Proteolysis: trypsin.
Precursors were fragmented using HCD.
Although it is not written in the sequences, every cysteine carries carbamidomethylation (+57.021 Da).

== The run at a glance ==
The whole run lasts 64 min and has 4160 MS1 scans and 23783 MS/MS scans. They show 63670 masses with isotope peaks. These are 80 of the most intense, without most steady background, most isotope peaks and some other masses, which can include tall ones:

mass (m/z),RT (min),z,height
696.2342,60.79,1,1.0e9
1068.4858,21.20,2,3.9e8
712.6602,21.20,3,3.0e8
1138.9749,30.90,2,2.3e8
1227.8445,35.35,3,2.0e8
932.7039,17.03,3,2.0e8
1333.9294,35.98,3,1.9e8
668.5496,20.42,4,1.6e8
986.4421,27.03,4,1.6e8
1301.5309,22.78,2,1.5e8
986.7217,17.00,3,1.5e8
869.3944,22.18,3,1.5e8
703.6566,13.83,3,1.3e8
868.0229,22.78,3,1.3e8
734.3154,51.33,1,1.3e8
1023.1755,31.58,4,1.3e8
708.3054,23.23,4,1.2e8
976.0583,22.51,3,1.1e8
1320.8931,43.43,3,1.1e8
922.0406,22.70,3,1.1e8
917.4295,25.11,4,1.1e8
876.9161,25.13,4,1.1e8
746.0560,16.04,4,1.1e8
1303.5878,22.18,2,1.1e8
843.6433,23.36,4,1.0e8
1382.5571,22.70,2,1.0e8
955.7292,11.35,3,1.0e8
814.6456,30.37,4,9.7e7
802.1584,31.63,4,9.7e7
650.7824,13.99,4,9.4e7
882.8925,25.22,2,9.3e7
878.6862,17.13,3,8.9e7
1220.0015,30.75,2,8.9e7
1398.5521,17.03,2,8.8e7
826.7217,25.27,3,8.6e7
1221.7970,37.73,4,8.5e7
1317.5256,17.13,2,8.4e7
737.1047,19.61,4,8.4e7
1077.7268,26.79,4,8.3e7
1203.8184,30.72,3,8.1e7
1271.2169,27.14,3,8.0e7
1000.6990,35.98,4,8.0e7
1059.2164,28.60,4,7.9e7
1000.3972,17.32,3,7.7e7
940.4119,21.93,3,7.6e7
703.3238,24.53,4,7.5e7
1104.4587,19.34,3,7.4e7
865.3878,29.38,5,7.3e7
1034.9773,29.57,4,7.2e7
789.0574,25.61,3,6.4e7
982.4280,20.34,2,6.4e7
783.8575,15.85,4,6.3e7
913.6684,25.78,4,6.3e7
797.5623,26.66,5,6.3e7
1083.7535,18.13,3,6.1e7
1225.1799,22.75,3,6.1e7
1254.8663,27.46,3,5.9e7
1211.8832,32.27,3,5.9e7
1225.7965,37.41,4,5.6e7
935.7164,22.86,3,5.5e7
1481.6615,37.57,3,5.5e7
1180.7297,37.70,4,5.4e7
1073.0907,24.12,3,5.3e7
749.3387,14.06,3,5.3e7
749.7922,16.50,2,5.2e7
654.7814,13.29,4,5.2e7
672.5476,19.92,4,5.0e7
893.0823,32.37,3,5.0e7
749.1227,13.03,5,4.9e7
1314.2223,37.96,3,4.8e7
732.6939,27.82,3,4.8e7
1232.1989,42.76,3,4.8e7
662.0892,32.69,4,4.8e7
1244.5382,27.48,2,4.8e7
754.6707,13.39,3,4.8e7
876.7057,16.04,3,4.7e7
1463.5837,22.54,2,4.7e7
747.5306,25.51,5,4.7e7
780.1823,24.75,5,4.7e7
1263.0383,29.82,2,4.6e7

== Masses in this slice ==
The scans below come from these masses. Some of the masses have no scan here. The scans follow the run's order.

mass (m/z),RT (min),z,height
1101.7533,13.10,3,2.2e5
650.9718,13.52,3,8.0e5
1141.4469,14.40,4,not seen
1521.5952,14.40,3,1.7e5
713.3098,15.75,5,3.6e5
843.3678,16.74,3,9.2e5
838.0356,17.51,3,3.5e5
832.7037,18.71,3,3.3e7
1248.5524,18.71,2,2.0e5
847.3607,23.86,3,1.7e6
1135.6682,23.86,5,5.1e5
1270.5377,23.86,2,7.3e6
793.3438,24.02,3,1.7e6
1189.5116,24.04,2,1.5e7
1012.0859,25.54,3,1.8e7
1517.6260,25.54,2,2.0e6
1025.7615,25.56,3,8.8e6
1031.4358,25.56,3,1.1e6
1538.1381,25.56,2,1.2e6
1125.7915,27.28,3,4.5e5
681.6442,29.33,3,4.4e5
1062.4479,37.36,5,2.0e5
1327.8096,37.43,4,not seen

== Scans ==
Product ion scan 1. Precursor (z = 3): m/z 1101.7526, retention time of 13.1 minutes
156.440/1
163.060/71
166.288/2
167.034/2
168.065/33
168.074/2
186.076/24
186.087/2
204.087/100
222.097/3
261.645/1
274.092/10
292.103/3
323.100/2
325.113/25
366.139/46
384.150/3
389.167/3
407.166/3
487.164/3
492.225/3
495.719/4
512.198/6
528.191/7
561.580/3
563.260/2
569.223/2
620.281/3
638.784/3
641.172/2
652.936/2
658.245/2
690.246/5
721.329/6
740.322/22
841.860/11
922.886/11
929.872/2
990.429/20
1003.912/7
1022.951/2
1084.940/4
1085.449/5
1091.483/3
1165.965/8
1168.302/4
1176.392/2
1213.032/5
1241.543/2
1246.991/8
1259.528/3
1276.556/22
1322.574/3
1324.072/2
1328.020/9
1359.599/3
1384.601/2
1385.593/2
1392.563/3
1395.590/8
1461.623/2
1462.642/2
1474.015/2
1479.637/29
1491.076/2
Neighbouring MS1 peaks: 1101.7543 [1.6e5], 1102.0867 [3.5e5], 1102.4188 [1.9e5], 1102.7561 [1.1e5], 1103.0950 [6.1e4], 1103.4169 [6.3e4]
Peptide call: NATPGDTGAGCQK carrying about 2027 Da of N-glycan of unsettled composition, 90%
Annotated peaks:
y4: 492.225
y5: 563.260
y6: 620.281
y7: 721.329
y10: 990.429
y10++: 495.719
y11: 1091.483
b2: 186.087
b2-H2O: 168.074
HexNAc-2H2O: 168.065
HexNAc-H2O: 186.076
HexNAc: 204.087
HexHexNAc: 366.139
Hex2HexNAc: 528.191
Y2+++: 561.580
Y0++: 638.784
Y1++: 740.322
Y2++: 841.860
Y3++: 922.886
Y4++: 1003.912
Y5++: 1084.940
Y0: 1276.556
Y1: 1479.637
Y5++ isotope: 1085.449

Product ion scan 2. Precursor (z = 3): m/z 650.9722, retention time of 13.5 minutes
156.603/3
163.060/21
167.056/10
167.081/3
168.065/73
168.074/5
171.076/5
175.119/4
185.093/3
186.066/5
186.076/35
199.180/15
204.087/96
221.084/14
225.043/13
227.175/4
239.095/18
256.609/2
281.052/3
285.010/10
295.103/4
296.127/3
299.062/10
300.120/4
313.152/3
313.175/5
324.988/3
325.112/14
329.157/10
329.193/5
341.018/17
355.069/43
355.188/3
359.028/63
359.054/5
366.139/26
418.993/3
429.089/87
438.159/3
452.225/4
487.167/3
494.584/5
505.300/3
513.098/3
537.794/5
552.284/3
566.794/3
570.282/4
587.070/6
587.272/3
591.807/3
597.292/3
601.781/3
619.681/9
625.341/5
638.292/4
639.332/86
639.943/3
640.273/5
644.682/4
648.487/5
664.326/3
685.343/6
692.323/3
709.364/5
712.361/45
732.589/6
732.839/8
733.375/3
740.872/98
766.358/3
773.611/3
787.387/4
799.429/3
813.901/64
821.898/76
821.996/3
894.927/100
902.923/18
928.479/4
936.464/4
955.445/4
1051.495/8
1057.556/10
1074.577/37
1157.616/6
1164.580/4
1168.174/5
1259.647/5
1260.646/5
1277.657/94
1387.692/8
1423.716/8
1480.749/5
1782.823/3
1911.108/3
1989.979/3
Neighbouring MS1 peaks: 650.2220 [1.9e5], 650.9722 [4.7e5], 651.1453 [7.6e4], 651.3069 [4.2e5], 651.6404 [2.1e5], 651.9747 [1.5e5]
Peptide call: LIDNN(HexNAc2Hex2Fuc1)KTEK, 90%
Annotated peaks:
y4: 505.300
y6: 733.375
b2: 227.175
b5: 570.282
b7: 799.429
b8: 928.479
b5-H2O: 552.284
a2: 199.180
HexNAc-2H2O: 168.065
HexNAc-H2O: 186.076
HexNAc: 204.087
HexHexNAc: 366.139
Y0++: 537.794
Y1++: 639.332
Y1+Fuc++: 712.361
Y2++: 740.872
Y2+Fuc++: 813.901
Y3++: 821.898
Y4++: 902.923
Y0: 1074.577
Y1: 1277.657
Y1+Fuc: 1423.716
Y2: 1480.749

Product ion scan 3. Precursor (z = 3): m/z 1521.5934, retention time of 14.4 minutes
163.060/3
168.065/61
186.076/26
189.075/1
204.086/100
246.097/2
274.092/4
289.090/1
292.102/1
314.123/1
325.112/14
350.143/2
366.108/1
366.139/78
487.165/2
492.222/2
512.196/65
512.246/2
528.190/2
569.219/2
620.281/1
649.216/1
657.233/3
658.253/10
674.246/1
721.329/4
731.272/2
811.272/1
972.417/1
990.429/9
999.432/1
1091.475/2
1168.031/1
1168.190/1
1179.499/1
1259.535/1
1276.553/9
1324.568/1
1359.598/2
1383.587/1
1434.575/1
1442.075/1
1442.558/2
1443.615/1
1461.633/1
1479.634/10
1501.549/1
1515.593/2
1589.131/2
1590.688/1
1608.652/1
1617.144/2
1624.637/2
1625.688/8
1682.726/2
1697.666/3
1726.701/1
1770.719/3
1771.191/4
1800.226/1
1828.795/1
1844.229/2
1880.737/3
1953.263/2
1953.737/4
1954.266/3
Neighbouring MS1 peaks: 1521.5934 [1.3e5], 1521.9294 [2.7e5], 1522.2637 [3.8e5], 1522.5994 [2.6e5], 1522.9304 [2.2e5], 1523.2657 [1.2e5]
Peptide call: N(HexNAc7Hex7Fuc1NeuAc2)ATPGDTGAGCQK picked at isotope +2, 90%
Annotated peaks:
y4: 492.222
y6: 620.281
y7: 721.329
y10: 990.429
y11: 1091.475
y10-H2O: 972.417
HexNAc-2H2O: 168.065
HexNAc-H2O: 186.076
HexNAc: 204.086
NeuAc-H2O: 274.092
NeuAc: 292.102
HexHexNAc: 366.139
HexHexNAcFuc: 512.196
Hex2HexNAc: 528.190
HexHexNAcNeuAc: 657.233
Y0: 1276.553
Y1: 1479.634
Y1+Fuc: 1625.688
Y2: 1682.726

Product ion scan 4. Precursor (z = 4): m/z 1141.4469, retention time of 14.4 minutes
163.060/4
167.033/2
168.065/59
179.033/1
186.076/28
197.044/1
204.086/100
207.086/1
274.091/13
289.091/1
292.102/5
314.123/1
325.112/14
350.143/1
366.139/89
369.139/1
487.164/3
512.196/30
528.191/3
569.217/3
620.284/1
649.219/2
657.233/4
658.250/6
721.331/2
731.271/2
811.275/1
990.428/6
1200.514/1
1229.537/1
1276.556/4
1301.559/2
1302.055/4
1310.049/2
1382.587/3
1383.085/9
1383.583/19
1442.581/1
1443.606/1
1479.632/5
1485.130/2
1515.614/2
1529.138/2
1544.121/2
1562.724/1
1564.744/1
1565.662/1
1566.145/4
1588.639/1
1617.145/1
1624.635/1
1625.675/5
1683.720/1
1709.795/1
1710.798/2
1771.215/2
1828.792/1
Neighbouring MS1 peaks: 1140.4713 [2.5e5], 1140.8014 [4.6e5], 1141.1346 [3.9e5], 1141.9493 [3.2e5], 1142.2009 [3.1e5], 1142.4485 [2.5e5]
Peptide call: N(HexNAc7Hex7Fuc1NeuAc2)ATPGDTGAGCQK picked at isotope +2, 90%
Annotated peaks:
y6: 620.284
y7: 721.331
y10: 990.428
HexNAc-2H2O: 168.065
HexNAc-H2O: 186.076
HexNAc: 204.086
NeuAc-H2O: 274.091
NeuAc: 292.102
HexHexNAc: 366.139
HexHexNAcFuc: 512.196
Hex2HexNAc: 528.191
HexHexNAcNeuAc: 657.233
Y0: 1276.556
Y1: 1479.632
Y1+Fuc: 1625.675
Y2+Fuc: 1828.792

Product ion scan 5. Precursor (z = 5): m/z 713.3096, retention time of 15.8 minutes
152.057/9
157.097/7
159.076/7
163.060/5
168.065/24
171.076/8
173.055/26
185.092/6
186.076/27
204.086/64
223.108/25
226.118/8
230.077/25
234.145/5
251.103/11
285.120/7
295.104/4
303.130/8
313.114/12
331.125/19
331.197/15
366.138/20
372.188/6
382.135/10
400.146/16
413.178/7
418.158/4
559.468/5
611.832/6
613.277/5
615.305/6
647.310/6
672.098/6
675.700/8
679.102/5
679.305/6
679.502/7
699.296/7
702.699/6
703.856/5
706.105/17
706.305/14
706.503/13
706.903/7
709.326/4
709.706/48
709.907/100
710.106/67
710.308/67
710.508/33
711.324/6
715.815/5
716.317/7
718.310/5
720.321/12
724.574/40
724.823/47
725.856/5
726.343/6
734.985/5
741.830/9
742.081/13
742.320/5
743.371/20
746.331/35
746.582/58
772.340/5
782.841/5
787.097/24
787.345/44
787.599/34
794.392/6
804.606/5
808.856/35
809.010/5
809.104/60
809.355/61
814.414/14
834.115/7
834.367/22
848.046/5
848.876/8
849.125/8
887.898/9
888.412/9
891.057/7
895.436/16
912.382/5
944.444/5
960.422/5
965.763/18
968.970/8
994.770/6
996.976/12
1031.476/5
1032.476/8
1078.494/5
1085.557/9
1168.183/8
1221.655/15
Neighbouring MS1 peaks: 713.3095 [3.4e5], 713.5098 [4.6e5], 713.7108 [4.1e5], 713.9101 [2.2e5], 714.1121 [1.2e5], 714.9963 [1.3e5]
Peptide call: DGGTSYSPQENSHNHSALHSSNSHSSNPSNNPSK, 90%
Annotated peaks:
y2: 234.145
y3: 331.197
y7: 743.371
y7++: 372.188
y9: 944.444
y10: 1031.476
y15++: 772.340
y27+++: 965.763
y28+++: 994.770
b2: 173.055
b3: 230.077
b4: 331.125
b5: 418.158
y3-H2O++: 157.097
y7-NH3: 726.343
y17-H2O++: 888.412
b4-H2O: 313.114
b5-H2O: 400.146
a4: 303.130
precursor-H2O^5: 709.706
precursor-NH3^5: 709.907
NPSN internal: 413.178
precursor-NH3^5 isotope: 710.106
precursor-NH3^5 2nd isotope: 710.308
precursor-NH3^5 3rd isotope: 710.508

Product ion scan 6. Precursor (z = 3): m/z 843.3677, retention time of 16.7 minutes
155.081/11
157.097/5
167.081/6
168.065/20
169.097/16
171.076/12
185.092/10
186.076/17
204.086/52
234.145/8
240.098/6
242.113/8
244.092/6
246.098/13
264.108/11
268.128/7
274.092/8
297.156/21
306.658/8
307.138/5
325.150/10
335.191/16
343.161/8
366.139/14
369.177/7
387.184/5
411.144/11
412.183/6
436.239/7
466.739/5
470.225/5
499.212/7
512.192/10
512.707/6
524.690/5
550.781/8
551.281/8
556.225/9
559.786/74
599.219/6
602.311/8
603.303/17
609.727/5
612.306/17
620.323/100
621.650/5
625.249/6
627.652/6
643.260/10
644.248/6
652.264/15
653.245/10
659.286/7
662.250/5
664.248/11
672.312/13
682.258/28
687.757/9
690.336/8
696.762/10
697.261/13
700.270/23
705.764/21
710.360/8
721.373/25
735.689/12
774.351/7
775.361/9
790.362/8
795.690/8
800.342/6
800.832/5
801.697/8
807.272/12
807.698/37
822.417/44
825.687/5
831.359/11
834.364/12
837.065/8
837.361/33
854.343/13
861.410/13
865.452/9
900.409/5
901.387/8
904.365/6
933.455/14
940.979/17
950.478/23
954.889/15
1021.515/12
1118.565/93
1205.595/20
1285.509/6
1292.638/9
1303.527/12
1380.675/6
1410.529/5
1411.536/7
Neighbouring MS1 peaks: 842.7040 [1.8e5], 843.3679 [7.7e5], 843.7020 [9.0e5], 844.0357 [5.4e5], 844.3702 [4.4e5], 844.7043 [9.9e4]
Peptide call: GCH(ox)M(ox)TSTPGSTSSSPAQTTPSTTSK, 50%; GCHM(ox)TSTP(ox)GSTSSSPAQTTPSTTSK, 20%; none of these, 30%
The doubt is over which residue is modified.
Annotated peaks, assuming the first:
y2: 234.145
y3: 335.191
y4: 436.239
y6: 620.323
y7: 721.373
y8: 822.417
y9: 950.478
y10: 1021.515
y11: 1118.565
y11++: 559.786
y12: 1205.595
y12++: 603.303
y13: 1292.638
y14++: 690.336
y18++: 861.410
b7: 807.272
b10++: 524.690
b13++: 662.250
b14: 1410.529
b14++: 705.764
b18++: 904.365
b19++: 954.889
y6-H2O: 602.311
y9-NH3: 933.455
y9-H2O++: 466.739
y11-H2O++: 550.781
y11-NH3++: 551.281
y16-H2O++: 775.361
b12-H2O++: 609.727
b13-H2O++: 653.245
b14-H2O++: 696.762
precursor-H2O+++: 837.361
PG internal: 155.081
SP-CO internal: 157.097
SP-H2O internal: 167.081
PA internal: 169.097
SP internal: 185.092
PGS internal: 242.113
PAQ internal: 297.156
STPG internal: 343.161
TSTP internal: 387.184
b14-H2O++ isotope: 697.261
b14 isotope: 1411.536

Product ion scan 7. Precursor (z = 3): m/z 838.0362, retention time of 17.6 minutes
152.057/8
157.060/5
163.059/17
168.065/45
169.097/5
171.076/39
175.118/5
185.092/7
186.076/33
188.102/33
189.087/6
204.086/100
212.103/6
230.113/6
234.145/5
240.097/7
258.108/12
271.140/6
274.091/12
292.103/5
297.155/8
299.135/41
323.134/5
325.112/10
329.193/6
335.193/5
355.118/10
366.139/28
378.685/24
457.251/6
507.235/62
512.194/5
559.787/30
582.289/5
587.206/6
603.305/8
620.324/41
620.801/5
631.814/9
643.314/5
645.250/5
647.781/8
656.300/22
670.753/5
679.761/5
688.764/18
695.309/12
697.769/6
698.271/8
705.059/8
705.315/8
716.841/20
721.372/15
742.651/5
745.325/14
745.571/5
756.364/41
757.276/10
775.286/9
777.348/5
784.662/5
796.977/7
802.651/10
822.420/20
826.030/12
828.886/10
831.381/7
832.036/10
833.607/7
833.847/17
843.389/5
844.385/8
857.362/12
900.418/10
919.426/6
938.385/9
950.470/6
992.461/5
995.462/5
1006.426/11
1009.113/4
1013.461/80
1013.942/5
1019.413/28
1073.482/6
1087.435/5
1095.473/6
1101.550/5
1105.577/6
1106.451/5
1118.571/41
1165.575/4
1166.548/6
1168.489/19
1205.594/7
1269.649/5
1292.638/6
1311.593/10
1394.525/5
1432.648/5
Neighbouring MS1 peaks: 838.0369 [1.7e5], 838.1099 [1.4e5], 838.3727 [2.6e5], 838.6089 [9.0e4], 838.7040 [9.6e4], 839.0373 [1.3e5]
Peptide call: GCHMTSTP(ox)GSTSSSPAQTTPSTTSK, 95%; GCHM(ox)TSTPGSTSSSPAQTTPSTTSK, 5%
The doubt is over which residue is modified.
Annotated peaks, assuming the first:
y2: 234.145
y3: 335.193
y6: 620.324
y7: 721.372
y8: 822.420
y9: 950.470
y11: 1118.571
y11++: 559.787
y12: 1205.594
y12++: 603.305
y13: 1292.638
b3: 355.118
b5: 587.206
b7: 775.286
b14: 1394.525
b14++: 697.769
y11-NH3: 1101.550
b7-H2O: 757.276
b13-H2O++: 645.250
b14-H2O++: 688.764
b19-NH3++: 938.385
precursor-H2O+++: 832.036
P(ox)GS-H2O internal: 240.097
P(ox)GS internal: 258.108
PAQ internal: 297.155
b14++ isotope: 698.271

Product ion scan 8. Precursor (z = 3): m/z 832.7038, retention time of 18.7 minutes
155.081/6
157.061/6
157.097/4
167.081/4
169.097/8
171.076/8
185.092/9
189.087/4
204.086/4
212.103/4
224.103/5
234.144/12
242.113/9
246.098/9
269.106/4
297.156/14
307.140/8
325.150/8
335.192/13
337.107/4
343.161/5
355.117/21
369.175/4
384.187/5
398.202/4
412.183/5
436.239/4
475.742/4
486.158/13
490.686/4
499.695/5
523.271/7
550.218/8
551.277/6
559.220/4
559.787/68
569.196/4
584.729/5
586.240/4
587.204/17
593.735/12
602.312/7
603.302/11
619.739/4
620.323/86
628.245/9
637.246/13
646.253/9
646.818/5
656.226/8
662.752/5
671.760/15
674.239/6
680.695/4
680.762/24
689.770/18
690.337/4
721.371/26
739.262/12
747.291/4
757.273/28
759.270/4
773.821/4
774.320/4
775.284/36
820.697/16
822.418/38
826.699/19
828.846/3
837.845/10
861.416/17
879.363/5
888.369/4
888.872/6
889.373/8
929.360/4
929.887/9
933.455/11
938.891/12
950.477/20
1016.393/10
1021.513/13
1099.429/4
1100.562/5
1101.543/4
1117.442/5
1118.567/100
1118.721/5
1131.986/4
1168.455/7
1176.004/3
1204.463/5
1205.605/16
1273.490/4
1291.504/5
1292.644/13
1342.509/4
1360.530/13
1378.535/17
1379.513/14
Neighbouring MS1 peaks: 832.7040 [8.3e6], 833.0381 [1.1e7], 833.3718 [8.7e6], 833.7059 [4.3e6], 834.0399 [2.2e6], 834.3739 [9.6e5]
Relative to scan 7, the neutral mass is about 16.00 Da lighter. Recurring here: scan 7's y6, y7, y8, y9, y11, y11++, y12 and y12++. Shifted by that mass, divided by the ion's charge: that scan's b14 to 1378.535, b14++ to 689.770.
Peptide call: GCHMTSTPGSTSSSPAQTTPSTTSK, 99%
Annotated peaks:
y2: 234.144
y3: 335.192
y4: 436.239
y5: 523.271
y6: 620.323
y7: 721.371
y8: 822.418
y9: 950.477
y9++: 475.742
y10: 1021.513
y11: 1118.567
y11++: 559.787
y12: 1205.605
y12++: 603.302
y13++: 646.818
y14++: 690.337
y18++: 861.416
b3: 355.117
b4: 486.158
b5: 587.204
b6: 674.239
b7: 775.284
b9: 929.360
b10: 1016.393
b11: 1117.442
b11++: 559.220
b12: 1204.463
b13: 1291.504
b13++: 646.253
b14: 1378.535
b14++: 689.770
b16++: 773.821
b17++: 837.845
b18++: 888.369
b19++: 938.891
b23++: 1131.986
y6-H2O: 602.312
y9-NH3: 933.455
y11-H2O: 1100.562
y11-NH3: 1101.543
y11-NH3++: 551.277
b3-H2O: 337.107
b5-H2O: 569.196
b6-H2O: 656.226
b7-H2O: 757.273
b10-H2O++: 499.695
b11-H2O: 1099.429
b11-H2O++: 550.218
b12-H2O++: 593.735
b13-H2O: 1273.490
b13-H2O++: 637.246
b14-H2O: 1360.530
b14-H2O++: 680.762
b17-H2O++: 828.846
b18-H2O++: 879.363
b19-H2O++: 929.887
a7: 747.291
precursor-H2O+++: 826.699
PG internal: 155.081
SP-CO internal: 157.097
SP-H2O internal: 167.081
PA internal: 169.097
TS-H2O internal: 171.076
SP internal: 185.092
TS internal: 189.087
PGS-H2O internal: 224.103
PGS internal: 242.113
HM internal: 269.106
PAQ internal: 297.156
STPG internal: 343.161
SPAQ internal: 384.187
PAQT internal: 398.202
b16++ isotope: 774.320
b18++ isotope: 888.872
b18++ 2nd isotope: 889.373

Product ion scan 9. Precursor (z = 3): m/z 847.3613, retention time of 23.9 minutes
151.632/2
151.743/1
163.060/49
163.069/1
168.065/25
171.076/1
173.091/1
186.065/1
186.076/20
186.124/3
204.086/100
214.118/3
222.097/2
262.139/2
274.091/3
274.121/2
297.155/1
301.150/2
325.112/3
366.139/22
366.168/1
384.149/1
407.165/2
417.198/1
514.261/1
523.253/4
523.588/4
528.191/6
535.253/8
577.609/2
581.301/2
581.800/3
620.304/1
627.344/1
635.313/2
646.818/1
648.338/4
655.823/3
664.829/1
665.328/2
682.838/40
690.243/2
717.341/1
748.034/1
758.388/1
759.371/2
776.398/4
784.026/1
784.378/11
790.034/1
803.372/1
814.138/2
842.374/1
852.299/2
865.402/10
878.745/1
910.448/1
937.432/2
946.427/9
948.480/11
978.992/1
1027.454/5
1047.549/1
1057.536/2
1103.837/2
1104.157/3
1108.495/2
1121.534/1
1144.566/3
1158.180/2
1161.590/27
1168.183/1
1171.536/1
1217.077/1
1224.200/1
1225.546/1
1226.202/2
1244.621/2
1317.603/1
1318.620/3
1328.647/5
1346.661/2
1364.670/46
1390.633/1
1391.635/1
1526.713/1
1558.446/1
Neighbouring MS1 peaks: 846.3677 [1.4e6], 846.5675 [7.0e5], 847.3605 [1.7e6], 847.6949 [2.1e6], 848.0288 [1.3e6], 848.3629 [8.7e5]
Peptide call: N(HexNAc2Hex6)VTAQICIDK, 90%
Annotated peaks:
y2: 262.139
y4: 535.253
y5: 648.338
y6: 776.398
y8: 948.480
y9: 1047.549
b2: 214.118
b5: 514.261
b6: 627.344
y6-H2O: 758.388
y6-NH3: 759.371
b3-H2O: 297.155
a2: 186.124
HexNAc-2H2O: 168.065
HexNAc-H2O: 186.076
HexNAc: 204.086
HexHexNAc: 366.139
Y2+++: 523.253
Hex2HexNAc: 528.191
Y0++: 581.301
Y1++: 682.838
Y2++: 784.378
Y3++: 865.402
Y4++: 946.427
Y5++: 1027.454
Y0: 1161.590
Y1: 1364.670
TA internal: 173.091
IC internal: 274.121
TAQ internal: 301.150
Y2+++ isotope: 523.588
Y0++ isotope: 581.800

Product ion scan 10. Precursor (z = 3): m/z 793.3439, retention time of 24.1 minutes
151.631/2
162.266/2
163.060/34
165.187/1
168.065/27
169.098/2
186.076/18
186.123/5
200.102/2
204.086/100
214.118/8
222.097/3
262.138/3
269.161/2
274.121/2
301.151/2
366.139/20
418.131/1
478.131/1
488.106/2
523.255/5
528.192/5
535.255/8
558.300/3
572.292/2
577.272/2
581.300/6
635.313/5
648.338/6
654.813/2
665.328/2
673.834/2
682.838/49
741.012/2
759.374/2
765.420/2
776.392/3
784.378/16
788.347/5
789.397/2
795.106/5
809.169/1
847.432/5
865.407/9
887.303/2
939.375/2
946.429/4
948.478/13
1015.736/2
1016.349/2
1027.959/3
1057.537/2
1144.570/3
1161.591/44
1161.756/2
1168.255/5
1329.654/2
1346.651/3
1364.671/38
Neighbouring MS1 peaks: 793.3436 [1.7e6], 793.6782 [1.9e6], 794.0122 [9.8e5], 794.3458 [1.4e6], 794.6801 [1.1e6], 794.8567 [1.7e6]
Peptide call: N(HexNAc2Hex5)VTAQICIDK, 90%
Annotated peaks:
y2: 262.138
y4: 535.255
y5: 648.338
y6: 776.392
y7: 847.432
y8: 948.478
b2: 214.118
y6-NH3: 759.374
a2: 186.123
HexNAc-2H2O: 168.065
HexNAc-H2O: 186.076
HexNAc: 204.086
HexHexNAc: 366.139
Y2+++: 523.255
Hex2HexNAc: 528.192
Y3+++: 577.272
Y0++: 581.300
Y1++: 682.838
Y2++: 784.378
Y3++: 865.407
Y4++: 946.429
Y0: 1161.591
Y1: 1364.671
AQ internal: 200.102
IC internal: 274.121
TAQ internal: 301.151

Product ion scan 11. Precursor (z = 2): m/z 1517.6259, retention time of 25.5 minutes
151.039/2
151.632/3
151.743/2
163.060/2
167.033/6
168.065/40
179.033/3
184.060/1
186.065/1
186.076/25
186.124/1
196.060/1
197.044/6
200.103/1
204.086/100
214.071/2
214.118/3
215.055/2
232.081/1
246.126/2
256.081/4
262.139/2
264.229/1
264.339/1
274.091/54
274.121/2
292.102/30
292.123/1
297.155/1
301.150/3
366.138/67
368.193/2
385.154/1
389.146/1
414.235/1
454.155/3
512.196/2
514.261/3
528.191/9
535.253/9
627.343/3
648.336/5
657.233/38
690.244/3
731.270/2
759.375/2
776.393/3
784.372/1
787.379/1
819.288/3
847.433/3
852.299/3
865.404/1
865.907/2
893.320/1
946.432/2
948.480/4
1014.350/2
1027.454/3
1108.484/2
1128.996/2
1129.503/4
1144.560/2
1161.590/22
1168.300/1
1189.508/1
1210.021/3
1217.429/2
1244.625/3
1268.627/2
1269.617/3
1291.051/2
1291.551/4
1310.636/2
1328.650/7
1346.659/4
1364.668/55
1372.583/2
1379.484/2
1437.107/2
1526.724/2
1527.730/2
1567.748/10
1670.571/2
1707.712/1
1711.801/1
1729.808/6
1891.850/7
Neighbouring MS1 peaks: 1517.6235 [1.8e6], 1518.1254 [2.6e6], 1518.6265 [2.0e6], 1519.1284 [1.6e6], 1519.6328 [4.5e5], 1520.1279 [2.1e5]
Peptide call: NVTAQICIDK with an N-glycan of about 1873 Da, composition not settled, 90%
Annotated peaks:
y2: 262.139
y4: 535.253
y5: 648.336
y6: 776.393
y7: 847.433
y8: 948.480
b2: 214.118
b5: 514.261
b6: 627.343
b7: 787.379
y6-NH3: 759.375
b3-H2O: 297.155
b4-H2O: 368.193
a2: 186.124
HexNAc-2H2O: 168.065
HexNAc-H2O: 186.076
HexNAc: 204.086
NeuAc-H2O: 274.091
NeuAc: 292.102
HexHexNAc: 366.138
Hex2HexNAc: 528.191
HexHexNAcNeuAc: 657.233
Y2++: 784.372
Y3++: 865.404
Y4++: 946.432
Y5++: 1027.454
Y0: 1161.590
Y1: 1364.668
Y2: 1567.748
Y3: 1729.808
Y4: 1891.850
AQ internal: 200.103
IC-CO internal: 246.126
IC internal: 274.121
TAQ internal: 301.150
CID internal: 389.146
TAQI internal: 414.235
Y3++ isotope: 865.907

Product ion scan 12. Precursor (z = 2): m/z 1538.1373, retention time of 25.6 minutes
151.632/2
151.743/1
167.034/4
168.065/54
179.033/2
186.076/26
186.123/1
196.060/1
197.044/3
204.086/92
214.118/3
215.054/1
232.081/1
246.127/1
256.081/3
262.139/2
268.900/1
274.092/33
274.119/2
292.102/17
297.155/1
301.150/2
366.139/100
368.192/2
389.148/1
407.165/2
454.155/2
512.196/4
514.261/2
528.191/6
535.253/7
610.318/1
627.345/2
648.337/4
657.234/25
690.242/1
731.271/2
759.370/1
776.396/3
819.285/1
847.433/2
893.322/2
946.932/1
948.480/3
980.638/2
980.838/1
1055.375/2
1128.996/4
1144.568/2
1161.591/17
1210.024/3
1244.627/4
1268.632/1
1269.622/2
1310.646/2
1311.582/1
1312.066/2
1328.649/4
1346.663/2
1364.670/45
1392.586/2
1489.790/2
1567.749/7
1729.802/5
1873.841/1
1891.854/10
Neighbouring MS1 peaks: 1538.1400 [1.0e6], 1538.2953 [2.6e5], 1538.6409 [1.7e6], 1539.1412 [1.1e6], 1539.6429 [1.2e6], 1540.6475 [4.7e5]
Peptide call: NVTAQICIDK carrying about 1914 Da of N-glycan of unsettled composition, 90%
Annotated peaks:
y2: 262.139
y4: 535.253
y5: 648.337
y6: 776.396
y7: 847.433
y8: 948.480
b2: 214.118
b5: 514.261
b6: 627.345
y6-NH3: 759.370
b3-H2O: 297.155
b4-H2O: 368.192
b6-NH3: 610.318
a2: 186.123
HexNAc-2H2O: 168.065
HexNAc-H2O: 186.076
HexNAc: 204.086
NeuAc-H2O: 274.092
NeuAc: 292.102
HexHexNAc: 366.139
Hex2HexNAc: 528.191
HexHexNAcNeuAc: 657.234
Y0: 1161.591
Y1: 1364.670
Y2: 1567.749
Y3: 1729.802
Y4: 1891.854
TAQ internal: 301.150
CID internal: 389.148

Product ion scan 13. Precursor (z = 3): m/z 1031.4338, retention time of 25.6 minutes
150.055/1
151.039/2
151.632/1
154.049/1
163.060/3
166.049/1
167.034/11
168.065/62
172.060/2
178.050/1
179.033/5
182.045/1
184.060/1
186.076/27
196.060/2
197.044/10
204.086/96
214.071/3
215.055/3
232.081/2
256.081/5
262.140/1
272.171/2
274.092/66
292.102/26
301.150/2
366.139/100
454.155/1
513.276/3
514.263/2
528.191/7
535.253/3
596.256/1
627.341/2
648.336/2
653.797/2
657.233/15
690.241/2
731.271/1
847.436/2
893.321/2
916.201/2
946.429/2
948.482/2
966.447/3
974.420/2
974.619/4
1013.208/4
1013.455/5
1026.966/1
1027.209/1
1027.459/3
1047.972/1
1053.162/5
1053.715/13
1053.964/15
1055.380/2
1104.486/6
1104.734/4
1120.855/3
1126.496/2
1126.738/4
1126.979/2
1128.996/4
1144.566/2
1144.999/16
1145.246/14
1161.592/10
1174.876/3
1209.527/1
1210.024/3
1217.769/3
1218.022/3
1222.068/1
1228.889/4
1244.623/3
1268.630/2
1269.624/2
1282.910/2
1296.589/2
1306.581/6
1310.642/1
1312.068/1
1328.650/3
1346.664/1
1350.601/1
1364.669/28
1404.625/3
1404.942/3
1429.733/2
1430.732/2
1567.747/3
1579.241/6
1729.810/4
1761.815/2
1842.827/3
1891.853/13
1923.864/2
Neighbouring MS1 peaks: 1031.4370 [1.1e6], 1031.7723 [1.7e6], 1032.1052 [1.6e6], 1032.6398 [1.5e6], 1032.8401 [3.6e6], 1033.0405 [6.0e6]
Peptide call: NVTAQICIDK plus an N-glycan near 1931 Da; its composition is open, 90%
Annotated peaks:
y2: 262.140
y4: 535.253
y5: 648.336
y7: 847.436
y8: 948.482
b5: 514.263
b6: 627.341
HexNAc-2H2O: 168.065
HexNAc-H2O: 186.076
HexNAc: 204.086
HexHexNAc: 366.139
Hex2HexNAc: 528.191
Y4++: 946.429
Y5++: 1027.459
Y0: 1161.592
Y1: 1364.669
Y2: 1567.747
Y3: 1729.810
Y4: 1891.853
TAQ internal: 301.150

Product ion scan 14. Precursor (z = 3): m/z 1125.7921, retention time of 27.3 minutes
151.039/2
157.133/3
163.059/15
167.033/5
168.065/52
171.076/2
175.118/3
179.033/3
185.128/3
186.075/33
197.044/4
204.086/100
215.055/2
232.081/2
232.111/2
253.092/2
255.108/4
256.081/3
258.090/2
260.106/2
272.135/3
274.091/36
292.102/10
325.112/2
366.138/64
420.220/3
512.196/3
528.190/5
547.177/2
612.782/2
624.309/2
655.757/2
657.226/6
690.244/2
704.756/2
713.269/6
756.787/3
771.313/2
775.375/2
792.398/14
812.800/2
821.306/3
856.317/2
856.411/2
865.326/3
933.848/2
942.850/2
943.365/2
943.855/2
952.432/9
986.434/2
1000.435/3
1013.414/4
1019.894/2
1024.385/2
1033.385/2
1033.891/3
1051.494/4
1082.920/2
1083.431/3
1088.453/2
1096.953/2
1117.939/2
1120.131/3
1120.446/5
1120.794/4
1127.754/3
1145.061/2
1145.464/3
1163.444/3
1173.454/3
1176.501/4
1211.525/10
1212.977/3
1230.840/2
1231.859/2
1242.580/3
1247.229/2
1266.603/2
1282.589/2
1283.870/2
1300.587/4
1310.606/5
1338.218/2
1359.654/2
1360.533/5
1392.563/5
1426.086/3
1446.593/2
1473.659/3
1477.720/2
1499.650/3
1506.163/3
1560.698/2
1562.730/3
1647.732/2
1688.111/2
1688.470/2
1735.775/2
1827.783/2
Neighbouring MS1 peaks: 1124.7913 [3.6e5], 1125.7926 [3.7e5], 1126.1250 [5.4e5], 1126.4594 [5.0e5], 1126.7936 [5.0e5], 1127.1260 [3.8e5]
Peptide call: DRPCQNGGQCHDSESSSYVCVCPAGFTGSR, 99%
Annotated peaks:
y1: 175.118
y4: 420.220
y6: 624.309
y8: 792.398
y9: 952.432
y10: 1051.494
y11: 1211.525
y12: 1310.606
y13: 1473.659
y14: 1560.698
y15: 1647.732
b2: 272.135
b6: 771.313
b9: 1013.414
b10: 1173.454
b11++: 655.757
b12++: 713.269
b13++: 756.787
b14++: 821.306
b18++: 1033.385
b19++: 1082.920
y8-NH3: 775.375
b2-NH3: 255.108
b4-NH3: 512.196
b12-NH3++: 704.756
b14-NH3++: 812.800
b15-NH3++: 856.317
b17-H2O++: 942.850
b18-H2O++: 1024.385
precursor-NH3+++: 1120.131
b18++ isotope: 1033.891
b19++ isotope: 1083.431

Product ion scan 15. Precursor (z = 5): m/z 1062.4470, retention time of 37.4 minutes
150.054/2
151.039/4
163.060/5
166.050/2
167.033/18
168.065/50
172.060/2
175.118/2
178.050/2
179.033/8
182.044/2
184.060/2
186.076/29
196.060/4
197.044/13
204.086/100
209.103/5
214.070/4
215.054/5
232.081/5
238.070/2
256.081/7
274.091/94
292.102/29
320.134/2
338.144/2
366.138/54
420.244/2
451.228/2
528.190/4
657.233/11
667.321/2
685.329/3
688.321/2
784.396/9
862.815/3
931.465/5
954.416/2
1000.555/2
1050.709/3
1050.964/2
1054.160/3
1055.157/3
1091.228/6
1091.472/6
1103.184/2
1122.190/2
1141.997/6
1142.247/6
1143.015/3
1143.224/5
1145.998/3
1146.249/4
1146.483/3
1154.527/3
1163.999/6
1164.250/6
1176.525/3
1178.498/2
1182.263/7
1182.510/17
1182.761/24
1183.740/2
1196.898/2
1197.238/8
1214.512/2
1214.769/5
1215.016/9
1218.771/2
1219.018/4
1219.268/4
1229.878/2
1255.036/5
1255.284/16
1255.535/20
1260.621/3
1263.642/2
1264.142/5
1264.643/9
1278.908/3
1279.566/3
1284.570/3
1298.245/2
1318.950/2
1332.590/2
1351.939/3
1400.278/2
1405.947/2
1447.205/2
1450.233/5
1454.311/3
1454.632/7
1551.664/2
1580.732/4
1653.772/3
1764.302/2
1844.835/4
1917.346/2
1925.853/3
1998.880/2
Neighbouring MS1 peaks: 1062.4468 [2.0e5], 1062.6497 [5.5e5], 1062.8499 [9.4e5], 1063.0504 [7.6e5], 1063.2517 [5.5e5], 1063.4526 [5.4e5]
Peptide call: HAELSFVFLTDGVTGN(HexNAc4Hex5Fuc1NeuAc2)DSLHESAHSMR, 90%
Annotated peaks:
y1: 175.118
y6: 688.321
y8: 954.416
y10: 1154.527
b2: 209.103
b3: 338.144
b4: 451.228
b6: 685.329
b7: 784.396
b8: 931.465
b11: 1260.621
b3-H2O: 320.134
b6-H2O: 667.321
HexNAc-2H2O: 168.065
HexNAc-H2O: 186.076
HexNAc: 204.086
NeuAc-H2O: 274.091
NeuAc: 292.102
HexHexNAc: 366.138
Hex2HexNAc: 528.190
HexHexNAcNeuAc: 657.233
Y1+++: 1054.160
Y4+++: 1229.878
Y1++: 1580.732
Y1+Fuc++: 1653.772

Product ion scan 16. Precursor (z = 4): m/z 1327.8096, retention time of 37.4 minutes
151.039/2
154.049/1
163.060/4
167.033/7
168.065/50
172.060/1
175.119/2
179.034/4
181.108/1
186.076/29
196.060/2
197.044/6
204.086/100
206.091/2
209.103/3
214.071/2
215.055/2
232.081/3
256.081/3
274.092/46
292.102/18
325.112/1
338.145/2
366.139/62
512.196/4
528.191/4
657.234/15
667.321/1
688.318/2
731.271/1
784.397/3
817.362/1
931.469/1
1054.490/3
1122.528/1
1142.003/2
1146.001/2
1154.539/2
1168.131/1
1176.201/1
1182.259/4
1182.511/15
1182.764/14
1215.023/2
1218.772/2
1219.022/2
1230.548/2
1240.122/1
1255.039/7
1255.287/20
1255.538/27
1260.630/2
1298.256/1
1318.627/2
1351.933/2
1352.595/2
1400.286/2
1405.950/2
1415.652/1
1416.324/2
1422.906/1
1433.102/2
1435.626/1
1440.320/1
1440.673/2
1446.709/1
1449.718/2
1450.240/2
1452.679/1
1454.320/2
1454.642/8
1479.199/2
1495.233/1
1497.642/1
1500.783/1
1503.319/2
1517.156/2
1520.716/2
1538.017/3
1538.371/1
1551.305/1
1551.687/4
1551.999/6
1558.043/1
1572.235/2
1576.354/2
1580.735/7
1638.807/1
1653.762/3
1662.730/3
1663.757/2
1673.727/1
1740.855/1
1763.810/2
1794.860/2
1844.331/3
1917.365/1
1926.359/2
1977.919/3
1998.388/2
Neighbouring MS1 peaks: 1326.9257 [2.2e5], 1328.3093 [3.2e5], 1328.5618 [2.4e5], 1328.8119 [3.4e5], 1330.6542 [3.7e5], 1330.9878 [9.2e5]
Peptide call: HAELSFVFLTDGVTGN(HexNAc4Hex5Fuc1NeuAc2)DSLHESAHSMR, 90%
Annotated peaks:
y1: 175.119
y6: 688.318
y7: 817.362
y10: 1154.539
b2: 209.103
b3: 338.145
b7: 784.397
b8: 931.469
b11: 1260.630
b6-H2O: 667.321
a2: 181.108
HexNAc-2H2O: 168.065
HexNAc-H2O: 186.076
HexNAc: 204.086
NeuAc-H2O: 274.092
NeuAc: 292.102
HexHexNAc: 366.139
HexHexNAcFuc: 512.196
Hex2HexNAc: 528.191
HexHexNAcNeuAc: 657.234
Y0++: 1479.199
Y1++: 1580.735
Y1+Fuc++: 1653.762
Y4++: 1844.331

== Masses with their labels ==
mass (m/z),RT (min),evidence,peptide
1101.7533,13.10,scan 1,"NATPGDTGAGCQK with an N-glycan of about 2027 Da, composition not settled"
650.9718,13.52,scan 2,LIDNN(HexNAc2Hex2Fuc1)KTEK
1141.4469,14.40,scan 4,N(HexNAc7Hex7Fuc1NeuAc2)ATPGDTGAGCQK picked at isotope +2
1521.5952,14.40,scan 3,N(HexNAc7Hex7Fuc1NeuAc2)ATPGDTGAGCQK picked at isotope +2
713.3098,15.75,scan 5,DGGTSYSPQENSHNHSALHSSNSHSSNPSNNPSK
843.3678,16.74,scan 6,GCH(ox)M(ox)TSTPGSTSSSPAQTTPSTTSK (uncertain)
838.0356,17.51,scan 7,GCHMTSTP(ox)GSTSSSPAQTTPSTTSK (site uncertain)
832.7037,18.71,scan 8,GCHMTSTPGSTSSSPAQTTPSTTSK
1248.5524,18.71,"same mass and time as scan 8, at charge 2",GCHMTSTPGSTSSSPAQTTPSTTSK
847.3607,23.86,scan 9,N(HexNAc2Hex6)VTAQICIDK
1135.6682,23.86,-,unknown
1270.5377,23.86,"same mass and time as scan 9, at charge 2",N(HexNAc2Hex6)VTAQICIDK
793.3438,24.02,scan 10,N(HexNAc2Hex5)VTAQICIDK
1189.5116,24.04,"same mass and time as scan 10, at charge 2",N(HexNAc2Hex5)VTAQICIDK
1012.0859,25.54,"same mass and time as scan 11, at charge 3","NVTAQICIDK with an N-glycan of about 1873 Da, composition not settled"
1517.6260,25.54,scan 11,"NVTAQICIDK with an N-glycan of about 1873 Da, composition not settled"
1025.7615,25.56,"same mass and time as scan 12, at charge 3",NVTAQICIDK plus an N-glycan near 1914 Da; its composition is open
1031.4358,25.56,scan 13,"NVTAQICIDK with an N-glycan of about 1931 Da, composition not settled"
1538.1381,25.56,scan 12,"NVTAQICIDK with an N-glycan of about 1914 Da, composition not settled"
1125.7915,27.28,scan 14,DRPCQNGGQCHDSESSSYVCVCPAGFTGSR
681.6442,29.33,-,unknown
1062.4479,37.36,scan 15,HAELSFVFLTDGVTGN(HexNAc4Hex5Fuc1NeuAc2)DSLHESAHSMR
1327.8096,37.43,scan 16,HAELSFVFLTDGVTGN(HexNAc4Hex5Fuc1NeuAc2)DSLHESAHSMR